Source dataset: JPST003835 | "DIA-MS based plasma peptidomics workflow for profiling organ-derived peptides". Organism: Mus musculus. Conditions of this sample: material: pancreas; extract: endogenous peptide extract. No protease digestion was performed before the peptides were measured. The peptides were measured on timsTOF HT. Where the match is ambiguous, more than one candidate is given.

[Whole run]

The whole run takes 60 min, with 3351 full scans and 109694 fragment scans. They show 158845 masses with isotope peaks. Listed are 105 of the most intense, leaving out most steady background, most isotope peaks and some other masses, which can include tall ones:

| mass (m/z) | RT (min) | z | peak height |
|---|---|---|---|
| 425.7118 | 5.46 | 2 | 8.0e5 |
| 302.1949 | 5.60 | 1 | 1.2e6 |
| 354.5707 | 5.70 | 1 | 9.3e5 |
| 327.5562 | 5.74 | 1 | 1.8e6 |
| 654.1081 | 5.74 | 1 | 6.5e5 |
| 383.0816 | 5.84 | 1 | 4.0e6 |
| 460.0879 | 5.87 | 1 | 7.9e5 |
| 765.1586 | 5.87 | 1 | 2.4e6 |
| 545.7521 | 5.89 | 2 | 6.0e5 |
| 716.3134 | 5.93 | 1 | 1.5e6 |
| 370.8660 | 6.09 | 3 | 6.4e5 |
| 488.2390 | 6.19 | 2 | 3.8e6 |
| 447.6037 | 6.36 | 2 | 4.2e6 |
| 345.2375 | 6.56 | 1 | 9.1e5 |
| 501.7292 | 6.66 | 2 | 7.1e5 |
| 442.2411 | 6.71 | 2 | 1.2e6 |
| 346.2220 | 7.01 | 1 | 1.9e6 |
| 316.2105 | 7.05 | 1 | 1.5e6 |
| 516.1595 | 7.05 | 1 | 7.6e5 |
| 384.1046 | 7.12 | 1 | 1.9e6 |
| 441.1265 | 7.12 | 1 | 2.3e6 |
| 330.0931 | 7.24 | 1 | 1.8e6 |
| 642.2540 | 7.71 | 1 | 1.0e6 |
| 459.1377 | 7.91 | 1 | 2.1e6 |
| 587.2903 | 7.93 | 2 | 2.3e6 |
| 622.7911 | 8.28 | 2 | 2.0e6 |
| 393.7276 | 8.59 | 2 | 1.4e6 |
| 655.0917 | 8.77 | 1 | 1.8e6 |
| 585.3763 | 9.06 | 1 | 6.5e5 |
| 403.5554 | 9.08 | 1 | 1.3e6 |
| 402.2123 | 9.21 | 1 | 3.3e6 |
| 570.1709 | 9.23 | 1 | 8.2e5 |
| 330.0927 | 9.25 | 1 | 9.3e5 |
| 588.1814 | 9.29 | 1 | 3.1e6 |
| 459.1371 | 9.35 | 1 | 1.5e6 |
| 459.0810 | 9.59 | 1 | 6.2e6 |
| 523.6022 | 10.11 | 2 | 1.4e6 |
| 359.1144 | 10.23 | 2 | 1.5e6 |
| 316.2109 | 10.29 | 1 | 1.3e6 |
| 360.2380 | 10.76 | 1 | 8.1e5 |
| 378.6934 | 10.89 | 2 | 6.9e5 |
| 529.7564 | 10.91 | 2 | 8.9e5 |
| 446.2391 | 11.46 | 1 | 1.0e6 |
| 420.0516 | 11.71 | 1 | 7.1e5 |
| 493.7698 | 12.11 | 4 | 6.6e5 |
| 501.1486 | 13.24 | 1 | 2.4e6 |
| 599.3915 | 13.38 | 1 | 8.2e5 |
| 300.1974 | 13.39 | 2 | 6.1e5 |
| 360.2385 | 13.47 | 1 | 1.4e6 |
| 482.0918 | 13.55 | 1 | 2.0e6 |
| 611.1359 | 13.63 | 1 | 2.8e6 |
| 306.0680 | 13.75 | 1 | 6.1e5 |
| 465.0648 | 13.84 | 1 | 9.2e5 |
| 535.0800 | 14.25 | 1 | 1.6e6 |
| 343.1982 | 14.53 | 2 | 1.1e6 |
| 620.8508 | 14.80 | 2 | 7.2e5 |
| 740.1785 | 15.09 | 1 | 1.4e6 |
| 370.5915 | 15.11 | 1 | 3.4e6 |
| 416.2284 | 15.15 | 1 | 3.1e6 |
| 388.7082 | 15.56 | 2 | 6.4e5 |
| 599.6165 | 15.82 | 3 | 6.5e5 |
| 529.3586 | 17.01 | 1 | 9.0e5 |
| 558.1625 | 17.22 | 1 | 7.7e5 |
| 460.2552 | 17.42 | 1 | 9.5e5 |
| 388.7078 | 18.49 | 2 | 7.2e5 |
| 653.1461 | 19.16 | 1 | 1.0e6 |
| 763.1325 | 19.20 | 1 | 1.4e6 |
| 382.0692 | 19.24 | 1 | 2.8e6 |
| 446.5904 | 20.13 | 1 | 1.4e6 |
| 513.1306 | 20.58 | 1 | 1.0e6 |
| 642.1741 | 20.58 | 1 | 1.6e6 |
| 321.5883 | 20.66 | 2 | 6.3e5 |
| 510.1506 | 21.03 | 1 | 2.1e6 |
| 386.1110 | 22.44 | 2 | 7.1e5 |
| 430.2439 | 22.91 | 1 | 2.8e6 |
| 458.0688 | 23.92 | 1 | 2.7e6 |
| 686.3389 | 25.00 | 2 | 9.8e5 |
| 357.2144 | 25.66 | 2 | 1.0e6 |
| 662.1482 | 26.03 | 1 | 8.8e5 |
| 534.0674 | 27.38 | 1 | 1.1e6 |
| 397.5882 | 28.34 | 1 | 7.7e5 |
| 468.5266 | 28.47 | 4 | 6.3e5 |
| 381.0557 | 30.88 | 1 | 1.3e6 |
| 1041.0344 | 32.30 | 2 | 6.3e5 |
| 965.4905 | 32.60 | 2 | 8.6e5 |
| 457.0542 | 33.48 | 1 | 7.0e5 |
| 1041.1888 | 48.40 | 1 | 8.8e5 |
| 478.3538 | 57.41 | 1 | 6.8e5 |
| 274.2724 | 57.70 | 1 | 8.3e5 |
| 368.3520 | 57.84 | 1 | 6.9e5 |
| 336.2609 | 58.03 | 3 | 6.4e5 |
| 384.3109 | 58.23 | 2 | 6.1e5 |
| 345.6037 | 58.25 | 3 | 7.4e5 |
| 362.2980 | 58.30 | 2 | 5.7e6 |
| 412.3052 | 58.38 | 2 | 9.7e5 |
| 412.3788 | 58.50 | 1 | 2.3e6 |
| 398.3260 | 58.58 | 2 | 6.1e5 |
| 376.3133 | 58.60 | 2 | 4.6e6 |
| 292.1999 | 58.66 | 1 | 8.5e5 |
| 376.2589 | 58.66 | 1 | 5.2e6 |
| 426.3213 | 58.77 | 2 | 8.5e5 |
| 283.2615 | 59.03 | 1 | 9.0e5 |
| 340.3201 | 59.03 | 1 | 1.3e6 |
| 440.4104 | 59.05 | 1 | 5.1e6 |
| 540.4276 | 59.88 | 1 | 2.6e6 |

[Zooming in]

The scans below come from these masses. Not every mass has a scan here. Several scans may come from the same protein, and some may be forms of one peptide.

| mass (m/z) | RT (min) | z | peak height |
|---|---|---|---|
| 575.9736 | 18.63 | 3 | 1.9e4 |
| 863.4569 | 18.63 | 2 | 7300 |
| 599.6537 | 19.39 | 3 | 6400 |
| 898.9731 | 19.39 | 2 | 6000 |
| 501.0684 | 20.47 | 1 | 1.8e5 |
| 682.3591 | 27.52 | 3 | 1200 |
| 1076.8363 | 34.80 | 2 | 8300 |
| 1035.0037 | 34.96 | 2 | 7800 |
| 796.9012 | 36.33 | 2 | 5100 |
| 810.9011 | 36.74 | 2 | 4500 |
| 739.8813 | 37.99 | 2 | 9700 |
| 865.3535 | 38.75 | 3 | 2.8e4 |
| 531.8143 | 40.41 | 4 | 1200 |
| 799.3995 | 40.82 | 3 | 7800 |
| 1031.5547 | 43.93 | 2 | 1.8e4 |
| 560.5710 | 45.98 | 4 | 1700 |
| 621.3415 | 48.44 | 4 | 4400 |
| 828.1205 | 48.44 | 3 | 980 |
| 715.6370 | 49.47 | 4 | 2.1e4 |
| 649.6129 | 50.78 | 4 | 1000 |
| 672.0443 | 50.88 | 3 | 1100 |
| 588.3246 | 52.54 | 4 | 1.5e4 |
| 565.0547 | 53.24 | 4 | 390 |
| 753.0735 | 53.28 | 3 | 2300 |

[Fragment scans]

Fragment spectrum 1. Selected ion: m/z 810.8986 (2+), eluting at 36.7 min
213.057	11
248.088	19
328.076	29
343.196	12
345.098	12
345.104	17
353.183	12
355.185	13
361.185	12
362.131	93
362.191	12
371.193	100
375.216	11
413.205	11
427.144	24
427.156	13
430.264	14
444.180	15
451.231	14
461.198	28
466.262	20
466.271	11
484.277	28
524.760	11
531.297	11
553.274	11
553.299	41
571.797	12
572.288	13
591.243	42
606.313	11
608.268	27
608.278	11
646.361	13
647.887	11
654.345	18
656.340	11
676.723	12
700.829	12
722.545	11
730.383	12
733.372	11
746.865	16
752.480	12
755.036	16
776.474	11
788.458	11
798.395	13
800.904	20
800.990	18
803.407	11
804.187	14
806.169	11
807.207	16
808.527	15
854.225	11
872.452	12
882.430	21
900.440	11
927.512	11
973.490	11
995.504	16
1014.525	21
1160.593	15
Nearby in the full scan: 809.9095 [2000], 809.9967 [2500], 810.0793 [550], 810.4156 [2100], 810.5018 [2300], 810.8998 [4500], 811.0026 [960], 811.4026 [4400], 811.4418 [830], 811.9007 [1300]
Proposed peptide: ELQLSTGNGLFVNND
Chance of being right: 0.99
Alternative assignments: -
From: Alpha-1-antitrypsin 1-2 (Serpina1b, P22599) (or a close relative)
Assigned peaks: 248.09 = y2, 343.20 = a3, 345.10 = y3-NH3, 353.18 = b3-H2O, 361.19 = int. FVN, 362.13 = y3, 371.19 = b3, 461.20 = y4, 466.26 = b4-H2O, 484.28 = b4, 553.30 = b5-H2O, 591.24 = y5-NH3, 608.27 = y5, 654.35 = b6-H2O, 872.45 = a9, 882.43 = b9-H2O, 900.44 = b9, 1160.59 = b11

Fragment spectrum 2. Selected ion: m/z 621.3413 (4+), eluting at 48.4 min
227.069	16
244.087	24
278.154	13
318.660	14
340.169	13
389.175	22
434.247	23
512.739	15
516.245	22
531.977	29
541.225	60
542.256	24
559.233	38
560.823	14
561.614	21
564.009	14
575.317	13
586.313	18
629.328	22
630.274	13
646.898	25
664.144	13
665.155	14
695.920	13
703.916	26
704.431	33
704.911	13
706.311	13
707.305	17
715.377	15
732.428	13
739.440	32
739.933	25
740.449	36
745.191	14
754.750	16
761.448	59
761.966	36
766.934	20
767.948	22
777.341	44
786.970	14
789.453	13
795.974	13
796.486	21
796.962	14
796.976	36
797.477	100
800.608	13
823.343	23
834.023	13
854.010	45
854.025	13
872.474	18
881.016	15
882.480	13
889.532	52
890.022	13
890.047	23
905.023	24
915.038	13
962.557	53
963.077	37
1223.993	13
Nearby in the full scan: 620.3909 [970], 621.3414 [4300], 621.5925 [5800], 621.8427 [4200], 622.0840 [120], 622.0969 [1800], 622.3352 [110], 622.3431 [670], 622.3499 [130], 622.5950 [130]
Proposed peptide: DQDTVFALANYILFKGKWKKP
Chance of being right: 0.90
Alternative assignments: -
From: Alpha-1-antitrypsin 1-2 (Serpina1b, P22599) (or a close relative)
Assigned peaks: 227.07 = b2-NH3, 541.23 = b5-H2O, 559.23 = b5, 695.92 = y11-NH3++, 704.43 = y11++, 706.31 = b6, 761.45 = y12++, 777.34 = b7, 796.96 = y13++, 962.56 = y16++

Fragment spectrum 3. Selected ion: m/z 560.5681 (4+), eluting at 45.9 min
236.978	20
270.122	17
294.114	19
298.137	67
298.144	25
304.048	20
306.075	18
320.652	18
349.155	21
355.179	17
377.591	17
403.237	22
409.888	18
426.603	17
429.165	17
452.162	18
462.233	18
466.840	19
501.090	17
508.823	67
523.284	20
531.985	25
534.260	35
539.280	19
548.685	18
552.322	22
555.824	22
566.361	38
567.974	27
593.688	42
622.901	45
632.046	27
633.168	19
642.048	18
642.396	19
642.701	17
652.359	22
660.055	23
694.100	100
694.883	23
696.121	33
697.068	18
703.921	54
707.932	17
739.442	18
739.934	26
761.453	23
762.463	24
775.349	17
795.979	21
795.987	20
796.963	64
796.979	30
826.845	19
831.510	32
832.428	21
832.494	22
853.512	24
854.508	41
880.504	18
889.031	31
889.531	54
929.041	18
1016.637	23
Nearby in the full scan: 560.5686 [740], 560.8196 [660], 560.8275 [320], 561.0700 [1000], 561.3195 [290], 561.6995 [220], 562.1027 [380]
Relative to scan 2, the neutral mass is about 243.09 Da lighter. Recurring here: scan 2's y12++ and y13++. Moved by the same mass: scan 2's b7 to 534.26 (b5 here).
Proposed peptide: DTVFALANYILFKGKWKKP
Chance of being right: 0.90
Alternative assignments: -
From: Alpha-1-antitrypsin 1-2 (Serpina1b, P22599) (or a close relative)
Assigned peaks: 298.14 = b3-H2O, 349.16 = int. ANY, 403.24 = int. FALA, 534.26 = b5, 566.36 = y9++, 622.90 = y10++, 642.05 = y16+++, 761.45 = y12++, 796.96 = y13++, 832.43 = b8, 853.51 = y14++, 880.50 = y15-NH3++, 889.03 = y15++, 889.53 = y15++ isotope

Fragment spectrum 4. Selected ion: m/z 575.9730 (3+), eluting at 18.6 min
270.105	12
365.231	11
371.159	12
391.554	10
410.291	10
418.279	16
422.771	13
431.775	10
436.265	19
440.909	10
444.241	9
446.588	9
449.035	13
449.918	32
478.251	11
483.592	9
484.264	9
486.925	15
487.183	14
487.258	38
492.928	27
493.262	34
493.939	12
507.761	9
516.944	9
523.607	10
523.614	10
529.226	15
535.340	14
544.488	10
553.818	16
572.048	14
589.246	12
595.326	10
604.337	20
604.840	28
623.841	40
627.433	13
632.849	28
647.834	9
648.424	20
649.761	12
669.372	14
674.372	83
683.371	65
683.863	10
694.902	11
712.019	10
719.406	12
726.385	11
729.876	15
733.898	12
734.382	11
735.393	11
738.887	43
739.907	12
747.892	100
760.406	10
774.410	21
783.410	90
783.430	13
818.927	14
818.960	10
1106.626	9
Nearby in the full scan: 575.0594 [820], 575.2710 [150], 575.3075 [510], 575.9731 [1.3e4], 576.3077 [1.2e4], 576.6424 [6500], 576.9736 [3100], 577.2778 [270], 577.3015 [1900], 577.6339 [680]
Proposed peptide: VHKAVLTIDETGTEAAA
Chance of being right: 0.99
Alternative assignments: -
From: Alpha-1-antitrypsin 1-2 (Serpina1b, P22599) (or a close relative)
Assigned peaks: 365.23 = b3, 422.77 = b8-H2O++, 431.78 = b8++, 436.27 = b4, 535.34 = b5, 553.82 = b10++, 595.33 = b11-H2O++, 604.34 = b11++, 604.84 = b11++ isotope, 623.84 = b12-H2O++, 632.85 = b12++, 648.42 = b6, 674.37 = b13-H2O++, 683.37 = b13++, 738.89 = b14-H2O++, 747.89 = b14++, 774.41 = b15-H2O++, 783.41 = b15++, 818.93 = b16++, 1106.63 = b10

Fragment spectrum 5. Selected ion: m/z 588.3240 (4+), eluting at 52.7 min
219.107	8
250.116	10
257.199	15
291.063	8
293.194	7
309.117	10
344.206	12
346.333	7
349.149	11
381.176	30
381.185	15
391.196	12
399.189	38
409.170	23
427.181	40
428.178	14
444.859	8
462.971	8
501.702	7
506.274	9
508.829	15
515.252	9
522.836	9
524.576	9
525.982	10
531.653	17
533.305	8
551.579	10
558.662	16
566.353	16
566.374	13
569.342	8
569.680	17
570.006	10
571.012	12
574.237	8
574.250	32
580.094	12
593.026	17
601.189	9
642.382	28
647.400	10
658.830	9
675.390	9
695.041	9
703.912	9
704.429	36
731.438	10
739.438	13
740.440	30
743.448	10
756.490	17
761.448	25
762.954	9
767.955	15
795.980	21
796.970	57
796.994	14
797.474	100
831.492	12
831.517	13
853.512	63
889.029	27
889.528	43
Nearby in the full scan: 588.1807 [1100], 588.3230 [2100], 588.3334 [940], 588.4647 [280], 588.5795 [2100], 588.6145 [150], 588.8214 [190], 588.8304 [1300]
Relative to scan 3, this peptide measures about 111.02 Da heavier. Recurring here: that scan's y9++, y12++, y13++, y14++ and y15++.
Proposed peptide: (pyro)-QDTVFALANYILFKGKWKKP
Chance of being right: 0.90
Alternative assignments: -
From: Alpha-1-antitrypsin 1-2 (Serpina1b, P22599) (or a close relative)
Assigned peaks: 349.15 = int. ANY, 391.20 = int. NYI, 399.19 = a4, 409.17 = b4-H2O, 427.18 = b4, 531.65 = y13+++, 566.35 = y9++, 569.34 = y14+++, 574.25 = b5, 593.03 = y15+++, 704.43 = y11++, 743.45 = y6, 761.45 = y12++, 796.97 = y13++, 797.47 = y13++ isotope, 853.51 = y14++, 889.03 = y15++, 889.53 = y15++ isotope

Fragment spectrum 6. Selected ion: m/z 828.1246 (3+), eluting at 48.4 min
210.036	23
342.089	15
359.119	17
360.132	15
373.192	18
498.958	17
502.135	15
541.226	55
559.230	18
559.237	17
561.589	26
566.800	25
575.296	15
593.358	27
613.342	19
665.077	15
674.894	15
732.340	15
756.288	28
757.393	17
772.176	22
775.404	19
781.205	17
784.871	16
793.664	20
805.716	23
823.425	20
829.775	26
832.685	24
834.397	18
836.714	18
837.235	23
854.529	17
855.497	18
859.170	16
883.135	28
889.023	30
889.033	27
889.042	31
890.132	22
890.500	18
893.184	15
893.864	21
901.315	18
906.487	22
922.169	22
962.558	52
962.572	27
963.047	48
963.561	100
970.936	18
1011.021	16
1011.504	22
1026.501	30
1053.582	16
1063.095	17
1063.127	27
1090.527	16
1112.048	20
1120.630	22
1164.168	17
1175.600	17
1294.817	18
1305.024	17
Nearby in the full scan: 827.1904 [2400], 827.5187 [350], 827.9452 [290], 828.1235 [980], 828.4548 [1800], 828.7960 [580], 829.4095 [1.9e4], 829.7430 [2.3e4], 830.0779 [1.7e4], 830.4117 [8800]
Proposed peptide: DQDTVFALANYILFKGKWKKP
Chance of being right: 0.60
Alternative assignments: -
From: Alpha-1-antitrypsin 1-2 (Serpina1b, P22599) (or a close relative), if the peptide is right
Assigned peaks: 342.09 = b3-NH3, 359.12 = b3, 541.23 = b5-H2O, 559.24 = b5, 854.53 = y7-NH3, 889.03 = y15++, 962.56 = y16++

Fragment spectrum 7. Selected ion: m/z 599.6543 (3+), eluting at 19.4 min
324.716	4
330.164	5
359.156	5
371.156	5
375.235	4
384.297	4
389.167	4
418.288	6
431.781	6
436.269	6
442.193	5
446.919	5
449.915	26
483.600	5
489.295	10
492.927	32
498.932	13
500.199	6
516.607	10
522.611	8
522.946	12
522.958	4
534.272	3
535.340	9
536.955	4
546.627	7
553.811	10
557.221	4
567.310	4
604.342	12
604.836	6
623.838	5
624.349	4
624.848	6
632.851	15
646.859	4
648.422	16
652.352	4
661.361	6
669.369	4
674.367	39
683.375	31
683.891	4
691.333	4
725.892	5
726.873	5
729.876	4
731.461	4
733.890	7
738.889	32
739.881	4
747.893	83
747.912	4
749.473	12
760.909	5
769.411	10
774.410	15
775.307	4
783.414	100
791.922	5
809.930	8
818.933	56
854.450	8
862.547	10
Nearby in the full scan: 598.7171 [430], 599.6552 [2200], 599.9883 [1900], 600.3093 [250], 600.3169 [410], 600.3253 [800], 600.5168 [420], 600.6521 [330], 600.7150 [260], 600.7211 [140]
Compared with scan 4, this peptide measures about 71.04 Da heavier. The peaks in common include scan 4's b8++, b10++, b11++, b12++, b13++, b14++, b15++ and b16++.
Proposed peptide: VHKAVLTIDETGTEAAAA
Chance of being right: 0.99
Alternative assignments: -
From: Alpha-1-antitrypsin 1-2 (Serpina1b, P22599) (or a close relative)
Assigned peaks: 324.72 = b6++, 359.16 = int. GTEA, 375.24 = b7++, 389.17 = int. ETGT, 431.78 = b8++, 436.27 = b4, 489.30 = b9++, 535.34 = b5, 553.81 = b10++, 604.34 = b11++, 623.84 = b12-H2O++, 632.85 = b12++, 648.42 = b6, 674.37 = b13-H2O++, 683.38 = b13++, 691.33 = y8, 731.46 = b7-H2O, 738.89 = b14-H2O++, 747.89 = b14++, 749.47 = b7, 774.41 = b15-H2O++, 783.41 = b15++, 809.93 = b16-H2O++, 818.93 = b16++, 854.45 = b17++, 862.55 = b8

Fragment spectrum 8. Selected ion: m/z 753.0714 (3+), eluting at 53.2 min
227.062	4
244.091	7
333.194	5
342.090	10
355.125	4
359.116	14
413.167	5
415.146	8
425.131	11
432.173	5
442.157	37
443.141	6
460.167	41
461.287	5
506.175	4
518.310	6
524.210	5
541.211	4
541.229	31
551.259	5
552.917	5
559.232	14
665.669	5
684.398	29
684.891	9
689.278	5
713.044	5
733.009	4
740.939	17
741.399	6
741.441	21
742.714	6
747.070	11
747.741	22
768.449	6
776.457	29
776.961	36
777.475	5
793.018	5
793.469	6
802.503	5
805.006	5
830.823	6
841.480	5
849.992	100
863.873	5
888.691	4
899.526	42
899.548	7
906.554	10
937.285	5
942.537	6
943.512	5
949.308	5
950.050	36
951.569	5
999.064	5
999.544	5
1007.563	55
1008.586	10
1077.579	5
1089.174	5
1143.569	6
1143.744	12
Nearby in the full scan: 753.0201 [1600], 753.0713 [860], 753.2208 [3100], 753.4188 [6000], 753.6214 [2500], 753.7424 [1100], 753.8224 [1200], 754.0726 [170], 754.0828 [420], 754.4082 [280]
Against scan 2, this peptide measures about 225.14 Da lighter. Recurring here: scan 2's b5. Moved by the same mass, divided by the ion's charge: scan 2's y13++ to 684.40 (y11++ here), y16++ to 849.99 (y14++ here).
Proposed peptide: DQDTVFALANYILFKGKWK
Chance of being right: 0.99
Alternative assignments: -
From: Alpha-1-antitrypsin 1-2 (Serpina1b, P22599) (or a close relative)
Assigned peaks: 244.09 = b2, 333.19 = y2, 342.09 = b3-NH3, 359.12 = b3, 432.17 = a4, 442.16 = b4-H2O, 443.14 = b4-NH3, 460.17 = b4, 461.29 = y3, 518.31 = y4, 541.23 = b5-H2O, 559.23 = b5, 684.40 = y11++, 689.28 = b6-NH3, 740.94 = y12++, 741.44 = y12++ isotope, 747.07 = prec-H2O+++, 776.46 = y13++, 776.96 = y13++ isotope, 793.47 = y6, 841.48 = y14-NH3++, 849.99 = y14++, 899.53 = y15++, 906.55 = y7, 950.05 = y16++, 999.06 = y17-NH3++, 1007.56 = y17++

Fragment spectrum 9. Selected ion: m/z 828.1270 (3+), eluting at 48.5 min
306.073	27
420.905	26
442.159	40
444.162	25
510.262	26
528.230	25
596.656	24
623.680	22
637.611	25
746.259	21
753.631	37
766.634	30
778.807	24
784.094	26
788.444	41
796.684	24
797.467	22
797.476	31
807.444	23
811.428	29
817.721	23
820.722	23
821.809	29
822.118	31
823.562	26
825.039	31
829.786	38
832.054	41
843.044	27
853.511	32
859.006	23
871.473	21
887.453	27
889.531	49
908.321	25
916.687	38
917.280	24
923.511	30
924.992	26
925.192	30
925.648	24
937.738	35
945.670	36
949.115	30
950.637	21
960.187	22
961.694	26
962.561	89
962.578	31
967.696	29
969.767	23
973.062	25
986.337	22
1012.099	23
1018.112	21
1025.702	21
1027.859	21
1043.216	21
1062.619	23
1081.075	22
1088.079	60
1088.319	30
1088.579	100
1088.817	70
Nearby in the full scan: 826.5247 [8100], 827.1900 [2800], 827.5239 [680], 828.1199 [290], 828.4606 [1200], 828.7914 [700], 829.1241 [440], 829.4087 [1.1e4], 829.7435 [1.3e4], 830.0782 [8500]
Relative to scan 8, the neutral mass is about 225.17 Da heavier. Shifted by that mass, divided by the ion's charge: that scan's y12++ to 853.51 (y14++ here), y14++ to 962.56 (y16++ here), y15++ to 1012.10 (y17++ here), y16++ to 1062.62 (y18++ here).
Proposed peptide: DQDTVFALANYILFKGKWKKP
Chance of being right: 0.60
Alternative assignments: -
From: Alpha-1-antitrypsin 1-2 (Serpina1b, P22599) (or a close relative), if the peptide is right
Assigned peaks: 442.16 = b4-H2O, 788.44 = y13-NH3++, 822.12 = prec-H2O+++, 853.51 = y14++, 962.56 = y16++, 1012.10 = y17++, 1062.62 = y18++

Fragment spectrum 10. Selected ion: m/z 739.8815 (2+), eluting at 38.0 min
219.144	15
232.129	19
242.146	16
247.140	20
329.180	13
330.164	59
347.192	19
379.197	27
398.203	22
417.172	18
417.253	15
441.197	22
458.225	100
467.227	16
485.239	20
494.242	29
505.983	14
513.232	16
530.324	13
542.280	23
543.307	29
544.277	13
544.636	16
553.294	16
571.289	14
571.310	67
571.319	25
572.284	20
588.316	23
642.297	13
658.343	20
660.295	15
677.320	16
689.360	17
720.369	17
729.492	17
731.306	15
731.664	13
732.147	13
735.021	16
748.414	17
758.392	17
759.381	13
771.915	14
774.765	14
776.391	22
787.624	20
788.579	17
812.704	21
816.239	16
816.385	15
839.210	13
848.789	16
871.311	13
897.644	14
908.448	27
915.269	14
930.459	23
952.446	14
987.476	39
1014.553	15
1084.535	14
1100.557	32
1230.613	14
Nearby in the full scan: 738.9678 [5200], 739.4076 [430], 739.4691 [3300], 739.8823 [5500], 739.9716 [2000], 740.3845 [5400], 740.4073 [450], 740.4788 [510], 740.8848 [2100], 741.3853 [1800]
Proposed peptide: SELQLSTGNGLFVN
Chance of being right: 0.99
Alternative assignments: -
From: Alpha-1-antitrypsin 1-2 (Serpina1b, P22599) (or a close relative)
Assigned peaks: 232.13 = y2, 329.18 = int. QLS, 330.16 = b3, 379.20 = y3, 417.25 = int. GLFV, 441.20 = b4-NH3, 458.23 = b4, 553.29 = b5-H2O, 571.31 = b5, 658.34 = b6, 720.37 = y7, 759.38 = b7, 908.45 = y9, 930.46 = b9, 987.48 = b10, 1100.56 = b11, 1230.61 = b12-NH3

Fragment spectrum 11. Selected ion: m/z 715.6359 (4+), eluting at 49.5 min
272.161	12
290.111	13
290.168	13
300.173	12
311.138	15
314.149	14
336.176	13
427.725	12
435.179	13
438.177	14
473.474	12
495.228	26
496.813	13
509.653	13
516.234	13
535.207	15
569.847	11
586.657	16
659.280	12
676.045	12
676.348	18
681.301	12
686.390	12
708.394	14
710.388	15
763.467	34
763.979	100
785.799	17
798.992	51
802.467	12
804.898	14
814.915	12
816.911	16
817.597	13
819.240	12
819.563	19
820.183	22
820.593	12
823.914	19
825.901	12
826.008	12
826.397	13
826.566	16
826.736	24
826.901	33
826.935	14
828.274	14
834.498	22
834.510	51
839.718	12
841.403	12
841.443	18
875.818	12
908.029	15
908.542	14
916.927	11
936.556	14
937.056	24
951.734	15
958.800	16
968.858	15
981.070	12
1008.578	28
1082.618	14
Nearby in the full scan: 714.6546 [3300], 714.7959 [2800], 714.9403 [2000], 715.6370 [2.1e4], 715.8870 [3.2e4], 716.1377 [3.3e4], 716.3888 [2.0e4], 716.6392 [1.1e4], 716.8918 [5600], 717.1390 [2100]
Proposed peptide: no confident match

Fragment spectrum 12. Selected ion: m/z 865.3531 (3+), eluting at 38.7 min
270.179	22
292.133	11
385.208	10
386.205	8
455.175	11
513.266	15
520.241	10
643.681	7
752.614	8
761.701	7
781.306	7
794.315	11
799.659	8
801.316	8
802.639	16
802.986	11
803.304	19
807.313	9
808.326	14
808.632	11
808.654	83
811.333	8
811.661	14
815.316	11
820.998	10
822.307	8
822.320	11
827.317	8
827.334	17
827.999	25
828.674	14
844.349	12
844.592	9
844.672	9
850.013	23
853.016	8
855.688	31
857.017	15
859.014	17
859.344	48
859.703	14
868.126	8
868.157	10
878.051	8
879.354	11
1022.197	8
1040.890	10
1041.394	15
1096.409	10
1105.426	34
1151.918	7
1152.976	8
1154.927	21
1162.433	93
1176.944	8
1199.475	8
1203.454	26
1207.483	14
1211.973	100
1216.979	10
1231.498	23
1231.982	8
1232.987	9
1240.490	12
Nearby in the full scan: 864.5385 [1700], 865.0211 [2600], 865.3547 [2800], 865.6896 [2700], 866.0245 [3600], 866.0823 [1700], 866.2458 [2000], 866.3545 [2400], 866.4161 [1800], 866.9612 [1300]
Proposed peptide: no reliable match

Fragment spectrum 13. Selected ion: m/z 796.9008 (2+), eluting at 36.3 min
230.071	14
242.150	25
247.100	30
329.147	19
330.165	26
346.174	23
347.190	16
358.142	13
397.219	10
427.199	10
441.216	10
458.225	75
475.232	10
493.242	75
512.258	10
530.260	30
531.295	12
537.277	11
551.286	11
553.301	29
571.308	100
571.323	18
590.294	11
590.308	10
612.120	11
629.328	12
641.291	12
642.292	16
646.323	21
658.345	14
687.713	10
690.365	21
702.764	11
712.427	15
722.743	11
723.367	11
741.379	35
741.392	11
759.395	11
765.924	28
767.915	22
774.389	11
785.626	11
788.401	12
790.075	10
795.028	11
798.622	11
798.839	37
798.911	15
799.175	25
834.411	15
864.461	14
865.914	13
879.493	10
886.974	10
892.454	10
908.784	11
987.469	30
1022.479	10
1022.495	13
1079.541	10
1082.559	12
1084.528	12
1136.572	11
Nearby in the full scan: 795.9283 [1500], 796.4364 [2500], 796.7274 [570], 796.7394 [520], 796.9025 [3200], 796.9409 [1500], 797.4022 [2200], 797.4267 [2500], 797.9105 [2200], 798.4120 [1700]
Against scan 10, the neutral mass is about 114.04 Da heavier. The peaks in common include that scan's b3, b4, b5, b6, b7 and b10. Shifted by that mass: scan 10's y2 to 346.17 (y3 here), y3 to 493.24 (y4 here), y7 to 834.41 (y8 here), y9 to 1022.50 (y10 here).
Proposed peptide: SELQLSTGNGLFVNN
Chance of being right: 0.99
Alternative assignments: -
From: Alpha-1-antitrypsin 1-2 (Serpina1b, P22599) (or a close relative)
Assigned peaks: 242.15 = int. LQ, 247.10 = y2, 329.15 = y3-NH3, 330.17 = b3, 346.17 = y3, 458.23 = b4, 475.23 = y4-H2O, 493.24 = y4, 553.30 = b5-H2O, 571.31 = b5, 646.32 = y6-NH3, 658.35 = b6, 741.38 = b7-H2O, 759.40 = b7, 788.40 = prec-NH3++, 834.41 = y8, 987.47 = b10, 1022.50 = y10, 1082.56 = b11-H2O

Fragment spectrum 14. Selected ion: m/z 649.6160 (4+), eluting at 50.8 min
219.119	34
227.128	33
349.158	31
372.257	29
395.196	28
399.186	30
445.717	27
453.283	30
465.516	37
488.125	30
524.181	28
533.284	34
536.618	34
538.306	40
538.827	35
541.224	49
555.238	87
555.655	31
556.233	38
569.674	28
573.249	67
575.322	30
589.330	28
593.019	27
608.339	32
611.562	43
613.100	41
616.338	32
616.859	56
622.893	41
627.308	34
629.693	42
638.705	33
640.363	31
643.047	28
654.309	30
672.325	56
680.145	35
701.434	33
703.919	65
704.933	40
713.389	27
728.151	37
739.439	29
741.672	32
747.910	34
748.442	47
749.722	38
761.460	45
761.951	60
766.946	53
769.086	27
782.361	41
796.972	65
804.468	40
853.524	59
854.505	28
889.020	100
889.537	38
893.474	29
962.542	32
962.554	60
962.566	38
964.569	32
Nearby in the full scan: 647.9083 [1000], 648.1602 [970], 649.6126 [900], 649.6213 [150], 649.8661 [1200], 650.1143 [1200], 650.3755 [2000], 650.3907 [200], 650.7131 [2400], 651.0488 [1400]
Relative to scan 2, the neutral mass is about 113.10 Da heavier. Recurring here: that scan's y12++, y13++ and y16++. Shifted by that mass: that scan's b5 to 672.33 (b6 here).
Proposed peptide: LDQDTVFALANYILFKGKWKKP
Chance of being right: 0.90
Alternative assignments: -
From: Alpha-1-antitrypsin 1-2 (Serpina1b, P22599) (or a close relative)
Assigned peaks: 372.26 = y3, 555.24 = b5-H2O, 556.23 = b5-NH3, 573.25 = b5, 593.02 = y15+++, 622.89 = y10++, 654.31 = b6-H2O, 672.33 = b6, 761.46 = y12++, 796.97 = y13++, 853.52 = y14++, 889.02 = y15++, 962.57 = y16++

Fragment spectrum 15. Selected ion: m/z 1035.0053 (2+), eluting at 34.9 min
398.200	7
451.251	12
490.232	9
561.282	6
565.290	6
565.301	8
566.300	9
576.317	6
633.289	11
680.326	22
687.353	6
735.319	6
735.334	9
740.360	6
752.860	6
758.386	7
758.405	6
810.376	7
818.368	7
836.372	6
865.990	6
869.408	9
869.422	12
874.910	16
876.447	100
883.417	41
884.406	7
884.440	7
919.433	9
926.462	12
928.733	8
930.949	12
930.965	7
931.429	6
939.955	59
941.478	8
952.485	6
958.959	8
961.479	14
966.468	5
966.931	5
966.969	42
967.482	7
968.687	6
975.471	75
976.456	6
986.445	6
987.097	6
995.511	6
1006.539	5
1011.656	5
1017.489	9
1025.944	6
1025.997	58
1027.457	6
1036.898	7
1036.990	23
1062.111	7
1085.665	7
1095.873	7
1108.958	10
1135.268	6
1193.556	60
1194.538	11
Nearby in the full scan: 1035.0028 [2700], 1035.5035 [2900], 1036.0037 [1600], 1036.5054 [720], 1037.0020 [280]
Proposed peptide: SNRSGMTTGSTLPVDGGFLAT
Chance of being right: 0.90
Alternative assignments: -
From: L-xylulose reductase (Dcxr, Q91X52)
Assigned peaks: 451.25 = y4, 565.30 = y6, 633.29 = b6, 680.33 = y7, 752.86 = b15++, 874.91 = b18-NH3++, 876.45 = y9, 883.42 = b18++, 930.95 = b19-H2O++, 931.43 = b19-NH3++, 939.96 = b19++, 966.47 = b20-H2O++, 966.97 = b20-NH3++, 975.47 = b20++, 1026.00 = prec-H2O++, 1193.56 = b12

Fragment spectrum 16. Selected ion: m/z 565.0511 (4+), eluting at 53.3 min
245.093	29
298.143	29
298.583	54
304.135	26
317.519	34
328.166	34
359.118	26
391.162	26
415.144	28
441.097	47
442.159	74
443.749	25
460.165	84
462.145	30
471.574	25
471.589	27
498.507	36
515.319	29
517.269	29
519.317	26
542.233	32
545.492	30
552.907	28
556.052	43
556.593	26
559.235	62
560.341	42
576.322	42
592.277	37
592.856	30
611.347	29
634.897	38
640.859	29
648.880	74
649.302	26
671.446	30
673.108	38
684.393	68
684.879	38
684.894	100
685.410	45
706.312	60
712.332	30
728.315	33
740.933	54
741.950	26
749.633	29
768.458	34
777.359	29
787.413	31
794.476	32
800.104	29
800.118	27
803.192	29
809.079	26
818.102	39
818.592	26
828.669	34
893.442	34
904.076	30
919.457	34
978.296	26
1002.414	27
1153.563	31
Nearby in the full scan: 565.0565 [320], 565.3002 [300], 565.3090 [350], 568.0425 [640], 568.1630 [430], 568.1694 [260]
The same neutral mass as scan 8, in a different charge state and at about the same time. The peaks in common include that scan's b3, b4, b5, y11++ and y12++.
Proposed peptide: DQDTVFALANYILFKGKWK
Chance of being right: 0.90
Alternative assignments: -
From: Alpha-1-antitrypsin 1-2 (Serpina1b, P22599) (or a close relative)
Assigned peaks: 359.12 = b3, 442.16 = b4-H2O, 460.17 = b4, 559.24 = b5, 648.88 = y10++, 684.39 = y11++, 684.89 = y11++ isotope, 740.93 = y12++

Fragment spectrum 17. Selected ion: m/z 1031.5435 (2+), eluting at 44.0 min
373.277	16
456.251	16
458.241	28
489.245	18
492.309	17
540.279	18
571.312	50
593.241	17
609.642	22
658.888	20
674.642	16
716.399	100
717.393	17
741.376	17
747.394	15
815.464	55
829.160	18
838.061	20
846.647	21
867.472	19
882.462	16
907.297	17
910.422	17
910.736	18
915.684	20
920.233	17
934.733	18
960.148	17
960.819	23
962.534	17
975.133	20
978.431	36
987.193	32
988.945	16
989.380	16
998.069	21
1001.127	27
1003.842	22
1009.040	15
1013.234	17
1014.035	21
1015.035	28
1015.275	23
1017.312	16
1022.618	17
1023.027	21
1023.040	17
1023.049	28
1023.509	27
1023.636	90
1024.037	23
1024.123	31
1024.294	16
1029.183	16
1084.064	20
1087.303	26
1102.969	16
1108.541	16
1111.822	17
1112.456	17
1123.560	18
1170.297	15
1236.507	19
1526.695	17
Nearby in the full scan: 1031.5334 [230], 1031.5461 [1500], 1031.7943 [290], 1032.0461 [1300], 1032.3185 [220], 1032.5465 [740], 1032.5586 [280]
Compared with scan 13, this peptide measures about 469.29 Da heavier. Shared peaks include scan 13's b5. Moved by the same mass: scan 13's y2 to 716.40 (y6 here), y3 to 815.46 (y7 here), y4 to 962.53 (y8 here).
Proposed peptide: SELQLSTGNGLFVNNDLKL
Chance of being right: 0.90
Alternative assignments: -
From: Alpha-1-antitrypsin 1-2 (Serpina1b, P22599) (or a close relative)
Assigned peaks: 373.28 = y3, 571.31 = b5, 716.40 = y6, 741.38 = b7-H2O, 815.46 = y7, 962.53 = y8, 1023.03 = prec-NH3++

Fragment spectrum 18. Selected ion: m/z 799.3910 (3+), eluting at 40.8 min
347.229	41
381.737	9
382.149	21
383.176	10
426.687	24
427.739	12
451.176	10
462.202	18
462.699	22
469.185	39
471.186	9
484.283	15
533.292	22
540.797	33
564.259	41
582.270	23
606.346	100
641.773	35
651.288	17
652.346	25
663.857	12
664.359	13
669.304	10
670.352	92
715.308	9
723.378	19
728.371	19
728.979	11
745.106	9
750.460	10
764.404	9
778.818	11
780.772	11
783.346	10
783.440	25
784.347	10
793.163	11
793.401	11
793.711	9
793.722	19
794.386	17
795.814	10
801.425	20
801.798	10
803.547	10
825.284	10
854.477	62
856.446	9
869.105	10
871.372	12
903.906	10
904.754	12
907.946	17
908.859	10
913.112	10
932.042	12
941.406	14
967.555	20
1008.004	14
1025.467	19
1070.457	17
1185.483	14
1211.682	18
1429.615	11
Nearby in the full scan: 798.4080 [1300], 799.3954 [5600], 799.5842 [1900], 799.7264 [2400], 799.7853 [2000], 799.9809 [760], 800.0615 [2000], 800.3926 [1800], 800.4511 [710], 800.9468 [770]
Proposed peptide: GCFRELCALCWM(ox)LHVRDKLS
Chance of being right: 0.60
Alternative assignments: -
From: Ciliogenesis and planar polarity effector 1 (Cplane1, Q8CE72), if the peptide is right
Assigned peaks: 347.23 = y3, 427.74 = y7++, 484.28 = y8++, 641.77 = b11++, 715.31 = b12++, 793.71 = prec-NH3+++, 854.48 = y7, 967.56 = y8, 1025.47 = b17++, 1429.62 = b12

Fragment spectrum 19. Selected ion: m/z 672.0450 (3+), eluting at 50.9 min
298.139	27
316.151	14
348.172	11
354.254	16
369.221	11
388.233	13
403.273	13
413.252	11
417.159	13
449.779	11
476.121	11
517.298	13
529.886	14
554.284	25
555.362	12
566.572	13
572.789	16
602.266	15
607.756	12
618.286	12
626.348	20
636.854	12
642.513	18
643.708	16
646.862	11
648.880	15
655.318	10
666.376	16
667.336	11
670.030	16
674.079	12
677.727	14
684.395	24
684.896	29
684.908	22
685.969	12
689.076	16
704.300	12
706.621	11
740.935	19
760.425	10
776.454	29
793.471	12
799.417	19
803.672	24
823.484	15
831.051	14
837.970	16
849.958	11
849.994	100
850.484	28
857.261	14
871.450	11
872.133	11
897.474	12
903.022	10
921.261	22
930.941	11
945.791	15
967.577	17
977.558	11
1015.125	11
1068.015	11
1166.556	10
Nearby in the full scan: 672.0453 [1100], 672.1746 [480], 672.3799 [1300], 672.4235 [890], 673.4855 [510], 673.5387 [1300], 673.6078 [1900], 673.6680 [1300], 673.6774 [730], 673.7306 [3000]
Compared with scan 3, the neutral mass is about 225.13 Da lighter. Shifted by that mass, divided by the ion's charge: scan 3's y12++ to 648.88 (y10++ here), y13++ to 684.40 (y11++ here), y14++ to 740.94 (y12++ here), y15++ to 776.45 (y13++ here).
Proposed peptide: DTVFALANYILFKGKWK
Chance of being right: 0.90
Alternative assignments: -
From: Alpha-1-antitrypsin 1-2 (Serpina1b, P22599) (or a close relative)
Assigned peaks: 298.14 = b3-H2O, 316.15 = b3, 648.88 = y10++, 666.38 = prec-NH3+++, 684.40 = y11++, 684.90 = y11++ isotope, 740.94 = y12++, 776.45 = y13++, 793.47 = y6, 849.99 = y14++

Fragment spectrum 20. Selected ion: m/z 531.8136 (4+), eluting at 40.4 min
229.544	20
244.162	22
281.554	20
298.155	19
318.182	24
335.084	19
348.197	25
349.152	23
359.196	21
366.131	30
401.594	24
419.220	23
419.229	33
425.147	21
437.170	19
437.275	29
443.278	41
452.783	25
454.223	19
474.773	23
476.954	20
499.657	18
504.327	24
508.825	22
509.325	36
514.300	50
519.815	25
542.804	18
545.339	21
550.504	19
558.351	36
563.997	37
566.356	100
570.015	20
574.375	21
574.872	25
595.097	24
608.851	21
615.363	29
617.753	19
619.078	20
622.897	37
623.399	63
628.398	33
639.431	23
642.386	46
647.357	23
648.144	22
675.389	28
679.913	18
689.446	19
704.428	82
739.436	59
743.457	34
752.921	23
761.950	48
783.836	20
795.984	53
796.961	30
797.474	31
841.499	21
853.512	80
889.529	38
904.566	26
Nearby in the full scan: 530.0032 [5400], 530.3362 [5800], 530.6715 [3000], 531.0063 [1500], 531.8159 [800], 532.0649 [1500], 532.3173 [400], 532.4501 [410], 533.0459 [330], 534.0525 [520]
Compared with scan 3, the neutral mass is about 115.02 Da lighter. Shared peaks include scan 3's y9++, y10++, y13++ and y14++.
Proposed peptide: TVFALANYILFKGKWKKP
Chance of being right: 0.99
Alternative assignments: -
From: Alpha-1-antitrypsin 1-2 (Serpina1b, P22599) (or a close relative)
Assigned peaks: 244.16 = y2, 318.18 = int. VFA, 348.20 = b3, 349.15 = int. ANY, 419.23 = b4, 443.28 = int. KWK, 514.30 = b5-H2O, 566.36 = y9++, 622.90 = y10++, 704.43 = y11++, 743.46 = y6, 796.96 = y13++, 853.51 = y14++

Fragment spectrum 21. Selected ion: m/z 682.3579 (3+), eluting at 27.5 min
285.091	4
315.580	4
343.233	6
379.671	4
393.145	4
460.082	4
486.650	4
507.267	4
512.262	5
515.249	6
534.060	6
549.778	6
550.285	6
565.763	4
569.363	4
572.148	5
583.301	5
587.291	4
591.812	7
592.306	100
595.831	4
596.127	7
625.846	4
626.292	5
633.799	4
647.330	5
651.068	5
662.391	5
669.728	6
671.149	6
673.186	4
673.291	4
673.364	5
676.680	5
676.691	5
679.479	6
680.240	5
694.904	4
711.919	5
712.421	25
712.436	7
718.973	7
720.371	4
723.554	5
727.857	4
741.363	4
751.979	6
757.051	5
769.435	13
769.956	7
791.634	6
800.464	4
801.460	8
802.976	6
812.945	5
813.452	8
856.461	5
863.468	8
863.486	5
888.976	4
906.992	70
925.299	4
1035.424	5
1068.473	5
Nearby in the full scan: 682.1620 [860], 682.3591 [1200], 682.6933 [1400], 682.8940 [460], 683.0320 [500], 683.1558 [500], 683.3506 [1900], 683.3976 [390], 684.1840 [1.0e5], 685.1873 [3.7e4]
Proposed peptide: TMSTSDPAEVLIKNSQPVK
Chance of being right: 0.90
Alternative assignments: -
From: Protein LYRIC (Mtdh, Q80WJ7)
Assigned peaks: 343.23 = y3, 676.68 = prec-NH3+++, 711.92 = y13++, 769.44 = y14++, 800.46 = y7, 812.95 = y15++, 813.45 = y15++ isotope, 863.47 = y16++, 906.99 = y17++

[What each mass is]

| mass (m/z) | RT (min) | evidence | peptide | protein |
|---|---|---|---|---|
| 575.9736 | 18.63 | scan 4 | VHKAVLTIDETGTEAAA | Serpina1b (or a close relative) |
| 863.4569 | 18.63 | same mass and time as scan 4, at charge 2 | VHKAVLTIDETGTEAAA | Serpina1b (or a close relative) |
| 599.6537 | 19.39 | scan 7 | VHKAVLTIDETGTEAAAA | Serpina1b (or a close relative) |
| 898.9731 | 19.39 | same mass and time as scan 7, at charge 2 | VHKAVLTIDETGTEAAAA | Serpina1b (or a close relative) |
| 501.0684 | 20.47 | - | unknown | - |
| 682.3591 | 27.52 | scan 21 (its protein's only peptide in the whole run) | TMSTSDPAEVLIKNSQPVK | Mtdh (rests on one peptide) |
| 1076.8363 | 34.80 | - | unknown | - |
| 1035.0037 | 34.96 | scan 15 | SNRSGMTTGSTLPVDGGFLAT | Dcxr |
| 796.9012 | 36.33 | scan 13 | SELQLSTGNGLFVNN | Serpina1b (or a close relative) |
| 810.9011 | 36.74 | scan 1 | ELQLSTGNGLFVNND | Serpina1b (or a close relative) |
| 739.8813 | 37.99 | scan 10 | SELQLSTGNGLFVN | Serpina1b (or a close relative) |
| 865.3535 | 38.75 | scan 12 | unknown | - |
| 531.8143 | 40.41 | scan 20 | TVFALANYILFKGKWKKP | Serpina1b (or a close relative) |
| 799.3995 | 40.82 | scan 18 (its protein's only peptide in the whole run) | GCFRELCALCWM(ox)LHVRDKLS (uncertain) | Cplane1, if the peptide is right (rests on one peptide) |
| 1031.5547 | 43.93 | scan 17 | SELQLSTGNGLFVNNDLKL | Serpina1b (or a close relative) |
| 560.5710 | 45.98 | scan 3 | DTVFALANYILFKGKWKKP | Serpina1b (or a close relative) |
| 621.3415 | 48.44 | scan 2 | DQDTVFALANYILFKGKWKKP | Serpina1b (or a close relative) |
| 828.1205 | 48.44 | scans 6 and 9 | DQDTVFALANYILFKGKWKKP (uncertain) | Serpina1b (or a close relative), if the peptide is right |
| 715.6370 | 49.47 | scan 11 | unknown | - |
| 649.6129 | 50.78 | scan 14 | LDQDTVFALANYILFKGKWKKP | Serpina1b (or a close relative) |
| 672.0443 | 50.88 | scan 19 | DTVFALANYILFKGKWK | Serpina1b (or a close relative) |
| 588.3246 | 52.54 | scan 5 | (pyro)-QDTVFALANYILFKGKWKKP | Serpina1b (or a close relative) |
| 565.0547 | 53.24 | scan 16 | DQDTVFALANYILFKGKWK | Serpina1b (or a close relative) |
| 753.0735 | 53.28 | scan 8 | DQDTVFALANYILFKGKWK | Serpina1b (or a close relative) |

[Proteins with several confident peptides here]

- Scans 1, 2, 3, 4, 5, 7, 8, 10, 13, 14, 16, 17, 19 and 20: 13 peptides of Alpha-1-antitrypsin 1-2 (Serpina1b, P22599). These scans cover residues 126-144, 194-215 and 352-369 of its 413 residues. Each could also come from a close relative. Scans 6 and 9 may belong here too.